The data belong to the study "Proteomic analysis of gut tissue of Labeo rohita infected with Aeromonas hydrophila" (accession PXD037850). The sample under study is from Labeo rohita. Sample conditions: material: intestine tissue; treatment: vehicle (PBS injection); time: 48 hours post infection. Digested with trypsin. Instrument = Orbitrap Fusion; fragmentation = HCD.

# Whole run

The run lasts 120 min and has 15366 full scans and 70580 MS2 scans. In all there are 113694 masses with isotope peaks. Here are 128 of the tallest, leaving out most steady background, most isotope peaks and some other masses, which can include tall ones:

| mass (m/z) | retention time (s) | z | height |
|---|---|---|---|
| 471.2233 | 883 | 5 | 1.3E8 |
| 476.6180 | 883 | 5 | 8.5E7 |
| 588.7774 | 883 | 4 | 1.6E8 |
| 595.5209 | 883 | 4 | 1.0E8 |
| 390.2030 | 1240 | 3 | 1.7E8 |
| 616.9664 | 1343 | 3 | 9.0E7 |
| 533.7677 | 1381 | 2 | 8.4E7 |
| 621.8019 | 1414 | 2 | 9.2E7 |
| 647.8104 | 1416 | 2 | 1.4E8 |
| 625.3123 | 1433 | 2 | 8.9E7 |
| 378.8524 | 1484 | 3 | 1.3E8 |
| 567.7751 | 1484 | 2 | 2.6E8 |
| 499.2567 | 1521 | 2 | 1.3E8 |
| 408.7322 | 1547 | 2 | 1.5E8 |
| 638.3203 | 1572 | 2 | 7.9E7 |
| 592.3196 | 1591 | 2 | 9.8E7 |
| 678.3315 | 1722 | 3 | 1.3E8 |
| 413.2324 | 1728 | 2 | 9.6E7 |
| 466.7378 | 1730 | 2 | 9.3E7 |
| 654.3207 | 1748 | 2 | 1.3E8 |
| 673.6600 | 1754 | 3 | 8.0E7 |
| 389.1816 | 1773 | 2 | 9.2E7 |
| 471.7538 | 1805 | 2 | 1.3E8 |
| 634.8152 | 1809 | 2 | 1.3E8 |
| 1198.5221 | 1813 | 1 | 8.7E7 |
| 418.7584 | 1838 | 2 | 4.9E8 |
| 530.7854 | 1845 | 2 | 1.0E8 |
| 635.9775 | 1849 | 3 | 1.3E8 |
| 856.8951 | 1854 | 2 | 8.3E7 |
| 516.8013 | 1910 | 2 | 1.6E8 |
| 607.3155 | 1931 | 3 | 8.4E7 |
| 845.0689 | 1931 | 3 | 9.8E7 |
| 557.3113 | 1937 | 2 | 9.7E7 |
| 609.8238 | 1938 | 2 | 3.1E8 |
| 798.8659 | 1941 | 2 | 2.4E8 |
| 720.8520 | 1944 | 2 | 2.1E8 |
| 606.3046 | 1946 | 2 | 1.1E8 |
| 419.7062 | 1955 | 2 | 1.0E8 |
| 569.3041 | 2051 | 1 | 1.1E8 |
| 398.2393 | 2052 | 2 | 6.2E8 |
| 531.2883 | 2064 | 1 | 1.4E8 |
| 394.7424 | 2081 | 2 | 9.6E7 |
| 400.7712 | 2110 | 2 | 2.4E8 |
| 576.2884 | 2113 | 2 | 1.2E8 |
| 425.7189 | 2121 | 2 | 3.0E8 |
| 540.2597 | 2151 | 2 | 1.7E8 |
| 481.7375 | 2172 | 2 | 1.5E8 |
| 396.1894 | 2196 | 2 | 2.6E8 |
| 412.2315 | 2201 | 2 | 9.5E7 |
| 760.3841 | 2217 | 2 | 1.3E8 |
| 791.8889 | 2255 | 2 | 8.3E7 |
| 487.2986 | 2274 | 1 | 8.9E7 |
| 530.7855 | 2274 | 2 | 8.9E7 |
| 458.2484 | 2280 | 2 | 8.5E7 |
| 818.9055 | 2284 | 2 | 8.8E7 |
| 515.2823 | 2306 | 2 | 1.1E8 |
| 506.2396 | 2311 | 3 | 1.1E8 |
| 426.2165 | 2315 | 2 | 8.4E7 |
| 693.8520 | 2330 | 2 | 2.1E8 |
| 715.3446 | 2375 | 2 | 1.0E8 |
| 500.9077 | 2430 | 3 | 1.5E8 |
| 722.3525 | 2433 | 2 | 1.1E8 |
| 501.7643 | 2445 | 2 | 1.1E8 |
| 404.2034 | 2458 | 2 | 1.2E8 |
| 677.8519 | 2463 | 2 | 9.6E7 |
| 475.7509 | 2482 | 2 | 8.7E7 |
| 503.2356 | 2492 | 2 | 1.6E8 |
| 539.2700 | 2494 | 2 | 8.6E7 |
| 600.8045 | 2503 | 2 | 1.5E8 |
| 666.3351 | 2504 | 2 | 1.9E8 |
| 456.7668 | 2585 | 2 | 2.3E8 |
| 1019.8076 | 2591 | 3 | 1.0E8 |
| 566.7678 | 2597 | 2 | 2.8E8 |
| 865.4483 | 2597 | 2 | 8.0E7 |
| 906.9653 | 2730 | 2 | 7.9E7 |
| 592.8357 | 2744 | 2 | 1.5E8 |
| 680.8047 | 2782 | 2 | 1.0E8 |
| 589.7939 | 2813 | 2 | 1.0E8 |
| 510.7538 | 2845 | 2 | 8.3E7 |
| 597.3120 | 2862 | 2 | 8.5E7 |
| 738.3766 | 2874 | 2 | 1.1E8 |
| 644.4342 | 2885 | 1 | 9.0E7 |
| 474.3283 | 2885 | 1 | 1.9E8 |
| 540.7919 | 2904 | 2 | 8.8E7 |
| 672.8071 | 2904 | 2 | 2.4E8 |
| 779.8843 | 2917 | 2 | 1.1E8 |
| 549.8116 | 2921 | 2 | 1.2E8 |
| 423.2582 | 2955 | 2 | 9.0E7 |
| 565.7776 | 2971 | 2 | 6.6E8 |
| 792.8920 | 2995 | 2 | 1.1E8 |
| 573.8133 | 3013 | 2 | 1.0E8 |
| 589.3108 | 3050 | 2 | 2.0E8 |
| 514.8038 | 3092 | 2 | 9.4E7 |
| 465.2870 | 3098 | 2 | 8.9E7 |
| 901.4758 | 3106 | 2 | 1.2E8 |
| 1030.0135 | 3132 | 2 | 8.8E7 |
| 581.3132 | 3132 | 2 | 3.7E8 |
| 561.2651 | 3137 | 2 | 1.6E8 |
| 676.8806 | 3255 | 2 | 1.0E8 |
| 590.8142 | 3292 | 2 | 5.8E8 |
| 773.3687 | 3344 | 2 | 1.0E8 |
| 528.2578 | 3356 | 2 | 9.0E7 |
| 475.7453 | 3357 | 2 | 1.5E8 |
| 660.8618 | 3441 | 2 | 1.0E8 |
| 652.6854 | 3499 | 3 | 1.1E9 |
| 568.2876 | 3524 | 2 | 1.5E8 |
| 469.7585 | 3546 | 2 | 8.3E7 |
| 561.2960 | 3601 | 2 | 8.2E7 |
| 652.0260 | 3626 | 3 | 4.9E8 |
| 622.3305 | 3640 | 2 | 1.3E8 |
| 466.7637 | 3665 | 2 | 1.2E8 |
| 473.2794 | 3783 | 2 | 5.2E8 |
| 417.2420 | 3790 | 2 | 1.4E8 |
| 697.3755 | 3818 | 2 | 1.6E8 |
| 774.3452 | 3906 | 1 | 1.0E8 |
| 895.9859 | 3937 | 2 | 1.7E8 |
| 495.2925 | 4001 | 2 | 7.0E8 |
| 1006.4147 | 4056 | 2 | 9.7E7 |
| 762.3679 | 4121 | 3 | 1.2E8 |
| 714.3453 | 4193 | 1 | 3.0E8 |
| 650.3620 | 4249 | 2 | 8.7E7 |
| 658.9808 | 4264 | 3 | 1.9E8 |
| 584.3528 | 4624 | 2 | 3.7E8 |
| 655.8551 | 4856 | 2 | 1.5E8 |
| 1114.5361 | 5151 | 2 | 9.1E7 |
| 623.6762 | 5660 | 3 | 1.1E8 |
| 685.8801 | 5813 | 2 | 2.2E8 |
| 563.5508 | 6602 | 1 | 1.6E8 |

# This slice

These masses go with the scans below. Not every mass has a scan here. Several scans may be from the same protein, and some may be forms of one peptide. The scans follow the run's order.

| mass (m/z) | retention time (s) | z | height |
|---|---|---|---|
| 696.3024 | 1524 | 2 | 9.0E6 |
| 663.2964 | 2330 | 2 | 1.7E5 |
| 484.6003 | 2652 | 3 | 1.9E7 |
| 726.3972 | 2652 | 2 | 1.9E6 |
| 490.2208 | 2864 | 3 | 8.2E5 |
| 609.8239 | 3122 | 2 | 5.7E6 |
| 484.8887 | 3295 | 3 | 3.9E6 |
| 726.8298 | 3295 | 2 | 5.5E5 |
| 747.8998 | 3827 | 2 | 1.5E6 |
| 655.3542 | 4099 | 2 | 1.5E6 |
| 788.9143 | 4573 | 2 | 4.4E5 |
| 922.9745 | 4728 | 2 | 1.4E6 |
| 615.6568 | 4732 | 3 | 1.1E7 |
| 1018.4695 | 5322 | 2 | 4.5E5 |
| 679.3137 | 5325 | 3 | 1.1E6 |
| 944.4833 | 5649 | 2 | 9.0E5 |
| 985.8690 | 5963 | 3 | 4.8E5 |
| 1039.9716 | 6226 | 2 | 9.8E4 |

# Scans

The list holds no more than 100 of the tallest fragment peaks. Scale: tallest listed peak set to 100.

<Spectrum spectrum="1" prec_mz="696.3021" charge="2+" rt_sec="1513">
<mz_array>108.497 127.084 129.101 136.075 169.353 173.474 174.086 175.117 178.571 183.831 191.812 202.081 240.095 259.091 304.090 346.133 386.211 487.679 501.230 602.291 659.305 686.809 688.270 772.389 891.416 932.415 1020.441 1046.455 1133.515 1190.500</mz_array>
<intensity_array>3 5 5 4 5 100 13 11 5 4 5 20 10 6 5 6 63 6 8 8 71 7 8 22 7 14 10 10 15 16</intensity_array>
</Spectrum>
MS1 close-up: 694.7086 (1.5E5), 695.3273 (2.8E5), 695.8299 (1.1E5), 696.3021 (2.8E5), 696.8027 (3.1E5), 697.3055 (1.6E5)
Peak identities: {"y1": 175.117, "y3": 386.211, "y5": 602.291, "y6": 659.305, "y7": 772.389, "y8": 932.415, "y9": 1046.455, "y11": 1190.500, "b2": 202.081, "b4": 346.133, "a2": 174.086}
Best hit: NSGSNC(cam)IGTDPNR, 99%
From: Type-1 angiotensin II receptor (ROHU_029782, A0A498LWH2)

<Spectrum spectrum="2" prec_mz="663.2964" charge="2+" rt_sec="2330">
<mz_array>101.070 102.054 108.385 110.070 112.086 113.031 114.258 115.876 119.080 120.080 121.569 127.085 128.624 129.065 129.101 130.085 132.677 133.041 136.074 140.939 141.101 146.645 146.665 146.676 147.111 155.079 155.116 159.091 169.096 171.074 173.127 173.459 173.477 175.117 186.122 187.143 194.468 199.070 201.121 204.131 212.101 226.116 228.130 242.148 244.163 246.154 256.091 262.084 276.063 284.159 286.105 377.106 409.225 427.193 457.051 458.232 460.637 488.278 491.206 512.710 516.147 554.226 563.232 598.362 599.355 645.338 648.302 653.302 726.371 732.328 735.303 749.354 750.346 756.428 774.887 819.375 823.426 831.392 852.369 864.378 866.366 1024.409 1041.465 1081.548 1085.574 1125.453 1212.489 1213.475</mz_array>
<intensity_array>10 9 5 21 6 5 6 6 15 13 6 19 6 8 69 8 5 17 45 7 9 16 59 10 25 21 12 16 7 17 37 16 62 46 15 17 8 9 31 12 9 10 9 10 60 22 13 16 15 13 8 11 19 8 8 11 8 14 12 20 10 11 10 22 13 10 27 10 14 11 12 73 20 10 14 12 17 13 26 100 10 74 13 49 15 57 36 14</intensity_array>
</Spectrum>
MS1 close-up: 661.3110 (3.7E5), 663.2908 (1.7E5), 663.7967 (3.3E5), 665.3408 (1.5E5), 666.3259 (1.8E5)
Peak identities: {"y1": 175.117, "y2": 246.154, "y4": 488.278, "y5": 648.302, "y6": 749.354, "y7": 864.378, "y8": 1024.409, "y8²⁺": 512.710, "y9": 1125.453, "y9²⁺": 563.232, "y10": 1212.489, "b2": 201.121, "y6-NH3": 732.328, "y9-H2O²⁺": 554.226, "b3-H2O": 284.159, "a2": 173.127, "int(TC(cam)D)": 377.106, "imm(E)": 102.054, "imm(R-NH3)": 112.086, "imm(C(cam))": 133.041}
Best hit: LSTC(cam)DTC(cam)EIAR, 99%
From: AMP deaminase (ROHU_026437, A0A498MER3)

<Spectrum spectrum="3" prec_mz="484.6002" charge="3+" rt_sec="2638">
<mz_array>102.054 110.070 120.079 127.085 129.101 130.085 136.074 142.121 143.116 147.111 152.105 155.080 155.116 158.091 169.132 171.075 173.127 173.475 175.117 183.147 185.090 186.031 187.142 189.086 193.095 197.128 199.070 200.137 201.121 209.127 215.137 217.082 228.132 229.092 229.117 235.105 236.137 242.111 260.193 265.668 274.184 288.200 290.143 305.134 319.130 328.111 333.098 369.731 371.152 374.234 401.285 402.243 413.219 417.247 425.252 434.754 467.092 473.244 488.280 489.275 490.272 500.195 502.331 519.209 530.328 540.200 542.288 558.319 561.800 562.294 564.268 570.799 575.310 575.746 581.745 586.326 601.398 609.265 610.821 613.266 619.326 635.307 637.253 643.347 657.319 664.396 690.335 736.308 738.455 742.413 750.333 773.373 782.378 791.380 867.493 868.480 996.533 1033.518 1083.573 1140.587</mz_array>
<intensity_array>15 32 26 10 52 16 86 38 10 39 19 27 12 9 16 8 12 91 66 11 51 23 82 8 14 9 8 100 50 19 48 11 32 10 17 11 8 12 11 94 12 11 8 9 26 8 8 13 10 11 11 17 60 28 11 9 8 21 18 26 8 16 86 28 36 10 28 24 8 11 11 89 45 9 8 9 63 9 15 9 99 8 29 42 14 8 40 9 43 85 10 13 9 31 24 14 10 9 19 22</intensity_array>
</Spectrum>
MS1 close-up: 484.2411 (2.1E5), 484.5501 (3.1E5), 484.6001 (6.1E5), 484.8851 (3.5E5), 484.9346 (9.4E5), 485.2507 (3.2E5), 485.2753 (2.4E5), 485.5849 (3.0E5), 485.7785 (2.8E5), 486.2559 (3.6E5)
Peak identities: {"y1": 175.117, "y2": 288.200, "y3": 401.285, "y4": 502.331, "y5": 601.398, "y6": 738.455, "y6²⁺": 369.731, "y7": 867.493, "y8": 996.533, "y9": 1083.573, "y9²⁺": 542.288, "y10": 1140.587, "y10²⁺": 570.799, "y11²⁺": 619.326, "y11³⁺": 413.219, "b2": 215.137, "y1-NH3": 158.091, "y7-H2O²⁺": 425.252, "y10-H2O²⁺": 561.800, "b2-H2O": 197.128, "a2": 187.142, "int(PGS)": 242.111, "int(PGSE)": 371.152, "int(PGSEE)": 500.195, "int(PGSEEH)": 637.253, "imm(E)": 102.054, "imm(H)": 110.070}
Best hit: LTPGSEEHVTIIR, 99%
From: Type-1 angiotensin II receptor (ROHU_029782, A0A498LWH2)

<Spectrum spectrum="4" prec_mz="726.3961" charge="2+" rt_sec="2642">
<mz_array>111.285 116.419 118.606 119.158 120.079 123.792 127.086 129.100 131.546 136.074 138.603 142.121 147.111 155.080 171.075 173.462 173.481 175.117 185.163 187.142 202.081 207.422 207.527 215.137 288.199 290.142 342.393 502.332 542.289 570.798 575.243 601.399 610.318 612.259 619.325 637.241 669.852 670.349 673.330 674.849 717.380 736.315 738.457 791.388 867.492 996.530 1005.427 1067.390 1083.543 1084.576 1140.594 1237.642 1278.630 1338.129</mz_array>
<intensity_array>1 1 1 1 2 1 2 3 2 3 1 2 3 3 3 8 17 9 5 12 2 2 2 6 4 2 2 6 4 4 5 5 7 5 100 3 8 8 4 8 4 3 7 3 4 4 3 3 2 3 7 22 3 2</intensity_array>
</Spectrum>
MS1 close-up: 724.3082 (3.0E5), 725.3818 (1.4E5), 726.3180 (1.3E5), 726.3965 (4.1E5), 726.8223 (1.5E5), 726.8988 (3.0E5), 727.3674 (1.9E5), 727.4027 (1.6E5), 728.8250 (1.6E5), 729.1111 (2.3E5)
Same neutral mass as scan 3, in a different charge state and at about the same time. Recurring here: scan 3's y5, y6, y7, y8, y9²⁺, y10, y10²⁺ and y11²⁺.
Peak identities: {"y1": 175.117, "y2": 288.199, "y4": 502.332, "y5": 601.399, "y6": 738.457, "y7": 867.492, "y8": 996.530, "y9²⁺": 542.289, "y10": 1140.594, "y10²⁺": 570.798, "y11": 1237.642, "y11²⁺": 619.325, "y12²⁺": 669.852, "b2": 215.137, "y11-H2O²⁺": 610.318, "a2": 187.142, "p-H2O²⁺": 717.380, "int(PG-CO)": 127.086, "int(PG)": 155.080, "y12²⁺ M+1": 670.349}
Best hit: LTPGSEEHVTIIR, 99%
From: Type-1 angiotensin II receptor (ROHU_029782, A0A498LWH2)

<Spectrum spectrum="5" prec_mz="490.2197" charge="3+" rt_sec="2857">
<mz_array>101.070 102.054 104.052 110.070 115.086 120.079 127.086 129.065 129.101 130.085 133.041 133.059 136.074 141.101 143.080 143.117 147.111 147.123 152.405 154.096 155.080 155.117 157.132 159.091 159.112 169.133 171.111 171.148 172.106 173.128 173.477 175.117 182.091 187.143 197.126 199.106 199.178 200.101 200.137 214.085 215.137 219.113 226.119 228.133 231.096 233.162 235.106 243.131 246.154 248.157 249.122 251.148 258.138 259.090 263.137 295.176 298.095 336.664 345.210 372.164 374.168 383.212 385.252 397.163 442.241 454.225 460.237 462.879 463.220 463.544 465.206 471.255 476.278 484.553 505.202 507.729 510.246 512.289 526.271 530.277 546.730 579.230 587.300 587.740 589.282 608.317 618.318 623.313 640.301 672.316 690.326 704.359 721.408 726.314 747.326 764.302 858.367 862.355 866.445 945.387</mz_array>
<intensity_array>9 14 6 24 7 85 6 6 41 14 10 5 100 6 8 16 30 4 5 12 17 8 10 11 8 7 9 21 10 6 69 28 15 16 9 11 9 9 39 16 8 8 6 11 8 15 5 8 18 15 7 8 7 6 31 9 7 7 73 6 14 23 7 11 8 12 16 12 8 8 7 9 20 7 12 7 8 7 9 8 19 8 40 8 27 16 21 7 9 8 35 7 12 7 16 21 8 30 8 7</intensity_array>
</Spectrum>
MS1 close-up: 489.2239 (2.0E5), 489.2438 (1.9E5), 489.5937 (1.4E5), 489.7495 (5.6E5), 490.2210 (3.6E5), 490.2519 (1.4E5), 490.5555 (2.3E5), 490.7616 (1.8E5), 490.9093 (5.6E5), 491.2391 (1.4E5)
Peak identities: {"y1": 175.117, "y2": 246.154, "y3": 383.212, "y4": 530.277, "y5": 587.300, "y6": 747.326, "y6²⁺": 374.168, "y7": 862.355, "y8²⁺": 505.202, "b2": 200.101, "y8-CH4SO": 945.387, "b2-H2O": 182.091, "b3-H2O": 295.176, "b4-H2O": 442.241, "a1": 101.070, "a2": 172.106, "imm(M)": 104.052, "imm(H)": 110.070, "imm(F)": 120.079, "imm(C(cam))": 133.041}
Best hit: QAIFM(ox)DC(cam)GFHAR, 99%
From: Type-1 angiotensin II receptor (ROHU_029782, A0A498LWH2)
Apparently also in the isolation window: NIKDFYTEDPTK/3 at m/z 490.91, with y1 147.111, b2 228.133, y2 248.157, y3 345.210, y4 460.237, b4 471.255, y5 589.282, b5 618.318, y6 690.326

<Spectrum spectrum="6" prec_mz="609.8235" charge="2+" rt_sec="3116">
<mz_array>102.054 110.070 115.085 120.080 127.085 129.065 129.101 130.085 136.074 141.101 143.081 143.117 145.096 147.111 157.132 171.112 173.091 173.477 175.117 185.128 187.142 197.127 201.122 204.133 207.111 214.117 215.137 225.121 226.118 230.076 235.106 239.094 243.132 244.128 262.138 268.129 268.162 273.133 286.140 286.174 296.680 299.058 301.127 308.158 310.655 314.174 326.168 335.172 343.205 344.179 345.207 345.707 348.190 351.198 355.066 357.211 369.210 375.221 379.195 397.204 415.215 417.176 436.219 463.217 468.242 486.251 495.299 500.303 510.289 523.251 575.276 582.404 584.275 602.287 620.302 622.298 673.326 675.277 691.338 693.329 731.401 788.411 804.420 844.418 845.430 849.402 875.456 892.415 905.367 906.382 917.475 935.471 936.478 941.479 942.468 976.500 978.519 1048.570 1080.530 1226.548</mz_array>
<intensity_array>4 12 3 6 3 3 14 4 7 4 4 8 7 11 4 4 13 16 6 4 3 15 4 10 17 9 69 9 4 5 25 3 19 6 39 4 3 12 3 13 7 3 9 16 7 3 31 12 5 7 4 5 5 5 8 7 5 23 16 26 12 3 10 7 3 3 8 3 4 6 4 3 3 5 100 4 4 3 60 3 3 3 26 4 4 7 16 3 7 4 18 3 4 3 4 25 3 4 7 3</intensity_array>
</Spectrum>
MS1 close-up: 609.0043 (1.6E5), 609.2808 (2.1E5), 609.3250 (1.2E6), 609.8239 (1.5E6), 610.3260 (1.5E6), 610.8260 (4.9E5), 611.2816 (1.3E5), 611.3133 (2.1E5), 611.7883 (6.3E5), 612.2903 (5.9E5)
Peak identities: {"y1": 147.111, "y2": 262.138, "y6": 691.338, "y7": 804.420, "b2": 215.137, "b3": 286.174, "b4": 415.215, "y1-H2O": 129.101, "y1-NH3": 130.085, "y2-H2O": 244.128, "y6-H2O": 673.326, "b2-H2O": 197.127, "b3-H2O": 268.162, "b4-H2O": 397.204, "b5-H2O": 510.289, "a2": 187.142, "imm(E)": 102.054, "imm(F)": 120.080}
Best hit: ITAEIFAPNDK, 90%; ITAEIAFPNDK, 5%
The order of two neighbouring residues is in doubt.
From: Oxysterol-binding protein (ROHU_014920, A0A498NRA2)

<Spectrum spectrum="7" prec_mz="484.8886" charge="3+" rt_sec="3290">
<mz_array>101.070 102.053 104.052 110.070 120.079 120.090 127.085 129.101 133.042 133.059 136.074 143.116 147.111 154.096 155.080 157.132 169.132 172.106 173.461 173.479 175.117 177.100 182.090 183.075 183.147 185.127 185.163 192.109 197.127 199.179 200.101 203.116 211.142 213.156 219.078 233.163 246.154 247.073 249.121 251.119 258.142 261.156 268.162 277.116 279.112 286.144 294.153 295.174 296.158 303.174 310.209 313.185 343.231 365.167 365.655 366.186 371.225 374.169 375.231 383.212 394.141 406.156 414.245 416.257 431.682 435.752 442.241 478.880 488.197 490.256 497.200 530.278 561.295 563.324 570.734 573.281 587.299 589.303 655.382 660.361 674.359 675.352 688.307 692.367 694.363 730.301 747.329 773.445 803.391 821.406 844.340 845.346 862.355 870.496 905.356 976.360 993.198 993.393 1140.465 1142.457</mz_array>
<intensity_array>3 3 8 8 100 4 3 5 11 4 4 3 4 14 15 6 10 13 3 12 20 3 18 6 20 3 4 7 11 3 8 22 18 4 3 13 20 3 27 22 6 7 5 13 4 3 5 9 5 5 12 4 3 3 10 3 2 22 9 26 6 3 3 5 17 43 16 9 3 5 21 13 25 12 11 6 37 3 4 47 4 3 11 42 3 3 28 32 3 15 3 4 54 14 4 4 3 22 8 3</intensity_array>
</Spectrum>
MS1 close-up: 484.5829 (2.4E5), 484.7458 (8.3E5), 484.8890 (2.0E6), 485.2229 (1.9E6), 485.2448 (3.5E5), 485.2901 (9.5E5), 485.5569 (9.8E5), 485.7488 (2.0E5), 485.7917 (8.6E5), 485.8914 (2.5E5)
Against scan 5, this peptide measures about 15.99 Da lighter. Shared peaks include scan 5's y1, y2, y3, y4, y5, y6, y6²⁺ and y7. Shifted by that mass, divided by the ion's charge: that scan's y8²⁺ to 497.200.
Peak identities: {"y1": 175.117, "y2": 246.154, "y3": 383.212, "y3²⁺": 192.109, "y4": 530.278, "y5": 587.299, "y5²⁺": 294.153, "y6": 747.329, "y6²⁺": 374.169, "y7": 862.355, "y7²⁺": 431.682, "y8": 993.393, "y8²⁺": 497.200, "y9": 1140.465, "y9²⁺": 570.734, "b2": 200.101, "b3": 313.185, "y3-NH3": 366.186, "y6-NH3": 730.301, "y6-NH3²⁺": 365.655, "y7-H2O": 844.340, "y8-NH3": 976.360, "y8-H2O²⁺": 488.197, "b2-H2O": 182.090, "b2-NH3": 183.075, "b3-H2O": 295.174, "b3-NH3": 296.158, "b4-H2O": 442.241, "b5-H2O": 573.281, "b6-H2O": 688.307, "b8-H2O": 905.356, "a1": 101.070, "a2": 172.106, "p-H2O³⁺": 478.880, "int(AI-CO)": 157.132, "int(AI)": 185.127, "int(MD-CO)": 219.078, "int(IF-CO)": 233.163, "int(MD)": 247.073, "int(FM-CO)": 251.119, "int(IF)": 261.156, "int(FM)": 279.112, "int(FMD)": 394.141, "imm(M)": 104.052, "imm(H)": 110.070, "imm(F)": 120.079, "imm(C(cam))": 133.042}
Best hit: QAIFMDC(cam)GFHAR, 99%
From: Type-1 angiotensin II receptor (ROHU_029782, A0A498LWH2)
Apparently also in the isolation window: VPLVADSLR/2 at m/z 485.29, with b2 197.127, b3 310.209, y3 375.231, y4 490.256, y5 561.295, y6 660.361, y7 773.445, y8 870.496

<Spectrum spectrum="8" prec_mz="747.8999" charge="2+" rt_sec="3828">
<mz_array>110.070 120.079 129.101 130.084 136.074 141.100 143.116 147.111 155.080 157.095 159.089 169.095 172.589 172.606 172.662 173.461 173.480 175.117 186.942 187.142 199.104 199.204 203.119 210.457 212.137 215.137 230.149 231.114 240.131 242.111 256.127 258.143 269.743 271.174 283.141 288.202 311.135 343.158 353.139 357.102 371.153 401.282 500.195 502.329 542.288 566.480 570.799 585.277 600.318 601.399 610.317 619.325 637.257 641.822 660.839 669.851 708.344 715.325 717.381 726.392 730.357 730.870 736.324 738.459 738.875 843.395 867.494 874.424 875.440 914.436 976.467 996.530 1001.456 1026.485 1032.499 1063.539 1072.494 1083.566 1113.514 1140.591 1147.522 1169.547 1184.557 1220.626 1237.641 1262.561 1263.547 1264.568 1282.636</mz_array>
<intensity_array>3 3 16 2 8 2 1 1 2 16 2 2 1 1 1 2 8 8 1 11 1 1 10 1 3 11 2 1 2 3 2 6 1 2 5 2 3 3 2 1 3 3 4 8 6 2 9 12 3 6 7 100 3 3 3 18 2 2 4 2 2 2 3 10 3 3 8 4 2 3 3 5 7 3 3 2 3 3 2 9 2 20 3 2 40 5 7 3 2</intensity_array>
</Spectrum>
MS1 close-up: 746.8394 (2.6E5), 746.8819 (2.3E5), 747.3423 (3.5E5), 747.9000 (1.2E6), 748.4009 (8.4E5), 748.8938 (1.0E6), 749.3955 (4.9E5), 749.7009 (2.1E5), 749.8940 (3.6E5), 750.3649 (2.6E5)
Against scan 3, this peptide measures about 43.01 Da heavier. Shared peaks include that scan's y6, y7, y8, y9, y9²⁺, y10, y10²⁺ and y11²⁺. Shifted by that mass: that scan's b2 to 258.143.
Peak identities: {"y1": 175.117, "y2": 288.202, "y3": 401.282, "y4": 502.329, "y5": 601.399, "y6": 738.459, "y7": 867.494, "y8": 996.530, "y9": 1083.566, "y9²⁺": 542.288, "y10": 1140.591, "y10²⁺": 570.799, "y11": 1237.641, "y11²⁺": 619.325, "y12²⁺": 669.851, "b1": 157.095, "b2": 258.143, "b12²⁺": 660.839, "y2-NH3": 271.174, "y11-NH3": 1220.626, "y11-H2O²⁺": 610.317, "b2-H2O": 240.131, "a1": 129.101, "a2": 230.149, "p-H2O²⁺": 738.875, "int(PG)": 155.080, "int(TI-CO)": 187.142, "int(TP)": 199.104, "int(TI)": 215.137, "int(PGS)": 242.111, "int(TPG)": 256.127, "int(TPGS)": 343.158, "int(PGSE)": 371.153, "int(PGSEE)": 500.195, "imm(H)": 110.070}
Best hit: (carb)-LTPGSEEHVTIIR, 85%; other, 15%
From: Type-1 angiotensin II receptor (ROHU_029782, A0A498LWH2)

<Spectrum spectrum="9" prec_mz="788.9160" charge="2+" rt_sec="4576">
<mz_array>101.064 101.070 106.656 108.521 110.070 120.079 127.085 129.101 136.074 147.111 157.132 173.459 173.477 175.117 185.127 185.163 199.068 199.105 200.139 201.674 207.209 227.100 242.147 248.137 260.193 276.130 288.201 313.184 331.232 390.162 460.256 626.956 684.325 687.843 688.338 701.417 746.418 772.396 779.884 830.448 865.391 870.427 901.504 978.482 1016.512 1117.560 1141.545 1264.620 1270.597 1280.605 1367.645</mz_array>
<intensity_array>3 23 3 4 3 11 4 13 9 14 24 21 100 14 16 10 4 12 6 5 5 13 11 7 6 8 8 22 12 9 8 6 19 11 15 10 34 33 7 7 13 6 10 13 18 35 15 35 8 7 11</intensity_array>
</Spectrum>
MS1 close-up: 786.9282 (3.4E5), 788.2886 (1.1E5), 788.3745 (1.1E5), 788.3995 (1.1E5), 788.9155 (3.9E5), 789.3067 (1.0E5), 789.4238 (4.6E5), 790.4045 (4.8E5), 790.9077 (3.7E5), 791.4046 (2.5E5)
Peak identities: {"y1": 147.111, "y2": 260.193, "y3": 331.232, "y6": 701.417, "y7": 830.448, "y8": 901.504, "y9": 1016.512, "y11": 1264.620, "b2": 185.127, "b3": 313.184, "b4": 460.256, "b10": 1117.560, "y1-H2O": 129.101, "y12-H2O²⁺": 687.843, "y12-NH3²⁺": 688.338, "a2": 157.132, "imm(Q)": 101.070, "imm(F)": 120.079}
Best hit: ALQFTDAEQLEALK, 99%
From: COP9 signalosome complex subunit 4 (H4Q32_022560, A0ABQ8MAT4)

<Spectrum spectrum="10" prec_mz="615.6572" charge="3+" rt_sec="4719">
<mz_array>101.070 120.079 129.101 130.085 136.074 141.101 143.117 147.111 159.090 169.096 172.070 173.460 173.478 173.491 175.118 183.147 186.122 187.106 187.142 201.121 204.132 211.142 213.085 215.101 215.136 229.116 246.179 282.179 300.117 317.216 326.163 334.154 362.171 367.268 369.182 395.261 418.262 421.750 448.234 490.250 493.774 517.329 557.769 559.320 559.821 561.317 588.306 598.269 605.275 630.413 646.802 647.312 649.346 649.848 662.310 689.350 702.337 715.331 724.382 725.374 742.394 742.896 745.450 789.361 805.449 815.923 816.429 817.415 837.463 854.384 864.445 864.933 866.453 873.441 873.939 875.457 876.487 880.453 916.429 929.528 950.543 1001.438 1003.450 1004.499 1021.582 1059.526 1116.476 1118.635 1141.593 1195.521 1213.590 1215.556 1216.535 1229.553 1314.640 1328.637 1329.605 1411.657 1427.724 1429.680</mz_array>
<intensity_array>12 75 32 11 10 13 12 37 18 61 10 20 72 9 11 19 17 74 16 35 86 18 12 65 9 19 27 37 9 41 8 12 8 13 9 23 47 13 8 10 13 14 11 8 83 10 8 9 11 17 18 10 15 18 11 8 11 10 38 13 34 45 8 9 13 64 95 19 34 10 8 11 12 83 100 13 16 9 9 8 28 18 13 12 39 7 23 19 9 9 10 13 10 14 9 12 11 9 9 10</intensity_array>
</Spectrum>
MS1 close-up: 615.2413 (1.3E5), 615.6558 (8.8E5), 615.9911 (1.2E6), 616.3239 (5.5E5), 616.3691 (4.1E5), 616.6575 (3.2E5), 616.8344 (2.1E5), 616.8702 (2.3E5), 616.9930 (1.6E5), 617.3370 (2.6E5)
Peak identities: {"y1": 147.111, "y2": 204.132, "y3": 317.216, "y4": 418.262, "y5": 517.329, "y6": 630.413, "y7": 745.450, "y8²⁺": 421.750, "y9": 929.528, "y11": 1141.593, "y12²⁺": 649.346, "y13²⁺": 742.394, "y14²⁺": 815.923, "y15²⁺": 873.441, "b2": 215.101, "b3": 362.171, "b7": 916.429, "b8": 1003.450, "b10": 1215.556, "b11": 1328.637, "y1-H2O": 129.101, "y1-NH3": 130.085, "y2-H2O": 186.122, "y4-NH3²⁺": 201.121, "y15-H2O²⁺": 864.445, "y15-NH3²⁺": 864.933, "a2": 187.106, "int(PDS)": 300.117, "int(FWR)": 490.250, "int(DFWR)": 605.275, "imm(F)": 120.079, "imm(W)": 159.090, "y12²⁺ M+1": 649.848, "y13²⁺ M+1": 742.896, "y14²⁺ M+1": 816.429, "y15²⁺ M+1": 873.939}
Best hit: VDFWRPDSPDLVTIGK, 99%
From: Type-1 angiotensin II receptor (ROHU_029782, A0A498LWH2)

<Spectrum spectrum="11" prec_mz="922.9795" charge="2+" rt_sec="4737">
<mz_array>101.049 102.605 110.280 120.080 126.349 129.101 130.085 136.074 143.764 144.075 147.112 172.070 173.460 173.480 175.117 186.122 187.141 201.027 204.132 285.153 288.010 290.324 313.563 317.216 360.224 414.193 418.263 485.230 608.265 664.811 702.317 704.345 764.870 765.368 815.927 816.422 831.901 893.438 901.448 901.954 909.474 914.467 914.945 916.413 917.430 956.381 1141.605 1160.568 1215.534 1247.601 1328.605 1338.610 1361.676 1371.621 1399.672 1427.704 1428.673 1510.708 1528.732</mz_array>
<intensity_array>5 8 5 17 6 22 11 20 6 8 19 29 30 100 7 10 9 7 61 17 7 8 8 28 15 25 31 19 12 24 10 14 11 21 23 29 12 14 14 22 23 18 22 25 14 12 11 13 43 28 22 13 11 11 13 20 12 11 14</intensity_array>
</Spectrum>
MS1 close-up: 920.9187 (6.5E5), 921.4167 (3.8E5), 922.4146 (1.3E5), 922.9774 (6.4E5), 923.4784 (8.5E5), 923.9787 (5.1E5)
Same neutral mass as scan 10, at another charge and at about the same time. Shared peaks include that scan's b10, y1, y2, y3, y4, y11 and y14²⁺.
Peak identities: {"y1": 147.112, "y2": 204.132, "y3": 317.216, "y4": 418.263, "y11": 1141.605, "y14²⁺": 815.927, "b5": 704.345, "b10": 1215.534, "b10²⁺": 608.265, "b11": 1328.605, "b11²⁺": 664.811, "b13": 1528.732, "b13²⁺": 764.870, "y1-H2O": 129.101, "y1-NH3": 130.085, "y2-H2O": 186.122, "b13-H2O": 1510.708, "p-NH3²⁺": 914.467, "imm(F)": 120.080, "y14²⁺ M+1": 816.422}
Best hit: VDFWRPDSPDLVTIGK, 99%
From: Type-1 angiotensin II receptor (ROHU_029782, A0A498LWH2)

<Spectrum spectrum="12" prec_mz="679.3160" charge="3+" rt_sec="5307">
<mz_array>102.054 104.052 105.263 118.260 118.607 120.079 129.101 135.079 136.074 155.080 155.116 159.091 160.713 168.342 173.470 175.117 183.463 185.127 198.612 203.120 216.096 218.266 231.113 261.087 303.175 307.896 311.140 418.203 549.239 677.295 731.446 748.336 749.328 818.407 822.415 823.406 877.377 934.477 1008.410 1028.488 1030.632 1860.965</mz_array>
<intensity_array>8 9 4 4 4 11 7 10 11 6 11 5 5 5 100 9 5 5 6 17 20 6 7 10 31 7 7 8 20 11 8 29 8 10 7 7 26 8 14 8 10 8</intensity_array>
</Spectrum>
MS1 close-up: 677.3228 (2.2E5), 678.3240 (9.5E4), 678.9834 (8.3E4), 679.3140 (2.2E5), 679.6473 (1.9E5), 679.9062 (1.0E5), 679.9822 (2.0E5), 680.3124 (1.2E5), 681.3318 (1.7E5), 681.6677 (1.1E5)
Peak identities: {"y1": 175.117, "y2": 303.175, "y3": 418.203, "y4": 549.239, "y5": 677.295, "y6": 748.336, "y7": 877.377, "y8": 1008.410, "b2": 231.113, "b9": 1028.488, "a2": 203.120, "imm(E)": 102.054, "imm(M)": 104.052}
Best hit: VMLENLQEAMEAQMDQR, 99%
From: Type-1 angiotensin II receptor (ROHU_029782, A0A498LWH2)

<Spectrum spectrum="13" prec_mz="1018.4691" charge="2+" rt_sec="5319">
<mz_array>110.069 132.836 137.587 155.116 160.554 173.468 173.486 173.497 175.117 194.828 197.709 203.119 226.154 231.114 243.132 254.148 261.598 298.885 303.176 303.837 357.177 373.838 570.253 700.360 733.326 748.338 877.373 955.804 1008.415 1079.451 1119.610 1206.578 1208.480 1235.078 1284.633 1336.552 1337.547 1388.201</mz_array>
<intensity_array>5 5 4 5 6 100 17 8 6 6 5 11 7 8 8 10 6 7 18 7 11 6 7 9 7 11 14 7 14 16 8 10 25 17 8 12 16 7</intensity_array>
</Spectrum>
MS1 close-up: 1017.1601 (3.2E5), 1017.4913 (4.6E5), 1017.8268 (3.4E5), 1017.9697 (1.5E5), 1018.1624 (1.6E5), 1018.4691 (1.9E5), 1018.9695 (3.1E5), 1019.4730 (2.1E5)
Same neutral mass as scan 12, in a different charge state and at about the same time. Recurring here: scan 12's b2, y1, y2, y6, y7 and y8.
Peak identities: {"y1": 175.117, "y2": 303.176, "y6": 748.338, "y7": 877.373, "y8": 1008.415, "y9": 1079.451, "y10": 1208.480, "y11": 1336.552, "b2": 231.114, "b6": 700.360, "b5-NH3": 570.253, "a2": 203.119, "y11 M+1": 1337.547}
Best hit: VMLENLQEAMEAQMDQR, 99%
From: Type-1 angiotensin II receptor (ROHU_029782, A0A498LWH2)

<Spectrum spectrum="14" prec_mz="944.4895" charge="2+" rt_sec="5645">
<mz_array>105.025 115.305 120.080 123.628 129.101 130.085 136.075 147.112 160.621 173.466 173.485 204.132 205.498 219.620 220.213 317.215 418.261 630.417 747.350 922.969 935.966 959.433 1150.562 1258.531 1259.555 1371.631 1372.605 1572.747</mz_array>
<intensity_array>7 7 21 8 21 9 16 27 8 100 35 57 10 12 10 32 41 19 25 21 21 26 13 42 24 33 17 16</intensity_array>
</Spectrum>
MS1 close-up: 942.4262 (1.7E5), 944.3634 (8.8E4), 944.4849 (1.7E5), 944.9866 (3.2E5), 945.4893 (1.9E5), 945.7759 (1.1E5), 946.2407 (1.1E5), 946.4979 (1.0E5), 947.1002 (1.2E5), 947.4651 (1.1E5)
Relative to scan 10, this peptide measures about 43.01 Da heavier. Recurring here: that scan's y1, y2, y3, y4 and y6. Moved by the same mass: that scan's b7 to 959.433, b11 to 1371.631.
Peak identities: {"y1": 147.112, "y2": 204.132, "y3": 317.215, "y4": 418.261, "y6": 630.417, "b5": 747.350, "b7": 959.433, "b10": 1258.531, "b11": 1371.631, "y1-H2O": 129.101, "y1-NH3": 130.085, "p-NH3²⁺": 935.966, "imm(F)": 120.080}
Best hit: (carb)-VDFWRPDSPDLVTIGK, 80%; other, 20%
From: Type-1 angiotensin II receptor (ROHU_029782, A0A498LWH2), if the peptide is right

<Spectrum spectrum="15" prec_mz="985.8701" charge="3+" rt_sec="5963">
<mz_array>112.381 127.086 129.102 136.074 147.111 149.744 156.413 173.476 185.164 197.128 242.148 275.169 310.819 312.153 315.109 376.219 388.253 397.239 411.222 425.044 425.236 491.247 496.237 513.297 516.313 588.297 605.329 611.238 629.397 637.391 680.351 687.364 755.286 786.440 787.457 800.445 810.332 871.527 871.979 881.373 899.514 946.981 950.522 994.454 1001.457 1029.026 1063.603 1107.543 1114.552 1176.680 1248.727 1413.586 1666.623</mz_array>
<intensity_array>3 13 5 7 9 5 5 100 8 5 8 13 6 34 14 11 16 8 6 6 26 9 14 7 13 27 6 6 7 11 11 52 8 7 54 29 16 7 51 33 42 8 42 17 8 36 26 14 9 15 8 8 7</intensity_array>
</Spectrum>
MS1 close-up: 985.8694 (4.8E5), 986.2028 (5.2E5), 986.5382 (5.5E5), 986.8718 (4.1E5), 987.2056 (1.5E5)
Peak identities: {"y1": 147.111, "y2": 275.169, "y3": 388.253, "y4": 516.313, "y5": 629.397, "y7": 787.457, "y8": 950.522, "y9": 1063.603, "y10": 1176.680, "y16²⁺": 871.979, "y19²⁺": 1029.026, "b6": 637.391, "b7": 800.445, "b8": 899.514, "y1-H2O": 129.102, "a2": 185.164, "int(VP)": 197.128, "int(LQ)": 242.148, "int(PVD)": 312.153, "int(PGC(cam))": 315.109, "int(IYV)": 376.219, "int(VPVD)": 411.222, "int(PVDI)": 425.236, "int(VDIY)": 491.247, "int(PPTAE)": 496.237, "int(PVDIY)": 588.297, "int(PVDIYV)": 687.364, "imm(Y)": 136.074}
Best hit: IVPVDIYVPGC(cam)PPTAEALLYGTLQLQK, 99%
From: NADH dehydrogenase [ubiquinone] iron-sulfur protein 7, mitochondrial (ROHU_036145, A0A498NJ99)

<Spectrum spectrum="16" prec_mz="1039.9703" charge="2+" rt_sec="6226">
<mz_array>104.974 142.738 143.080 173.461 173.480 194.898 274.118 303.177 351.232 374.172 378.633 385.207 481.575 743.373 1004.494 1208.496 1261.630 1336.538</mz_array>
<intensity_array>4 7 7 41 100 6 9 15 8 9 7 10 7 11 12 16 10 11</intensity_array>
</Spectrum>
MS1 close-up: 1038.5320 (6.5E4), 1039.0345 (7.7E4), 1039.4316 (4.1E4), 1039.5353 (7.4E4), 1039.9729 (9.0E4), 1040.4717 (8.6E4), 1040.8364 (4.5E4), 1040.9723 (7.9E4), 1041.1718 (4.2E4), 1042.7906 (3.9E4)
Peak identities: {"y2": 303.177, "y10": 1208.496, "y11": 1336.538, "b1": 143.080, "b2": 274.118, "b6": 743.373, "int(MLE)": 374.172}
Best hit: (carb)-VMLENLQEAMEAQMDQR, 40%; other, 60%
From: Type-1 angiotensin II receptor (ROHU_029782, A0A498LWH2), if the peptide is right

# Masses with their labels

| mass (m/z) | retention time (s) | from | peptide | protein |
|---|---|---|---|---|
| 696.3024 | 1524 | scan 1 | NSGSNC(cam)IGTDPNR | Type-1 angiotensin II receptor (A0A498LWH2) |
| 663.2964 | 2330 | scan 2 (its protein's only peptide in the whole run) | LSTC(cam)DTC(cam)EIAR | AMP deaminase (A0A498MER3) (rests on one peptide) |
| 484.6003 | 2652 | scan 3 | LTPGSEEHVTIIR | Type-1 angiotensin II receptor (A0A498LWH2) |
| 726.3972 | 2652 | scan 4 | LTPGSEEHVTIIR | Type-1 angiotensin II receptor (A0A498LWH2) |
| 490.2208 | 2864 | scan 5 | QAIFM(ox)DC(cam)GFHAR | Type-1 angiotensin II receptor (A0A498LWH2) |
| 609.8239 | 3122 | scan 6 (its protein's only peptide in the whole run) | ITAEIFAPNDK | Oxysterol-binding protein (A0A498NRA2) (rests on one peptide) |
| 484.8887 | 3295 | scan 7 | QAIFMDC(cam)GFHAR | Type-1 angiotensin II receptor (A0A498LWH2) |
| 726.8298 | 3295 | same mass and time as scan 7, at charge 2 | QAIFMDC(cam)GFHAR | Type-1 angiotensin II receptor (A0A498LWH2) |
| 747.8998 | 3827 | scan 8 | (carb)-LTPGSEEHVTIIR | Type-1 angiotensin II receptor (A0A498LWH2) |
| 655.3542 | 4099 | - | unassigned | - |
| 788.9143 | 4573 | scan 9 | ALQFTDAEQLEALK | COP9 signalosome complex subunit 4 (A0ABQ8MAT4) |
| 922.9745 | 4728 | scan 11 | VDFWRPDSPDLVTIGK | Type-1 angiotensin II receptor (A0A498LWH2) |
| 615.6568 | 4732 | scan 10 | VDFWRPDSPDLVTIGK | Type-1 angiotensin II receptor (A0A498LWH2) |
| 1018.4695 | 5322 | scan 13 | VMLENLQEAMEAQMDQR | Type-1 angiotensin II receptor (A0A498LWH2) |
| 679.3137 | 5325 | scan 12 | VMLENLQEAMEAQMDQR | Type-1 angiotensin II receptor (A0A498LWH2) |
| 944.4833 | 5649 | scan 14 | (carb)-VDFWRPDSPDLVTIGK (uncertain) | Type-1 angiotensin II receptor (A0A498LWH2), if the peptide is right |
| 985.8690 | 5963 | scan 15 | IVPVDIYVPGC(cam)PPTAEALLYGTLQLQK | NADH dehydrogenase [ubiquinone] iron-sulfur protein 7, mitochondrial (A0A498NJ99) |
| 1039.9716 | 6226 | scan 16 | (carb)-VMLENLQEAMEAQMDQR (only a guess) | Type-1 angiotensin II receptor (A0A498LWH2), if the peptide is right |

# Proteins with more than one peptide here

- Scans 1, 3, 4, 5, 7, 8, 10, 11, 12 and 13: 5 peptides of Type-1 angiotensin II receptor (ROHU_029782, A0A498LWH2). These scans cover residues 312-324, 332-347, 374-390, 449-460 and 522-534 of its 699 residues. Scans 14 and 16 may belong here too.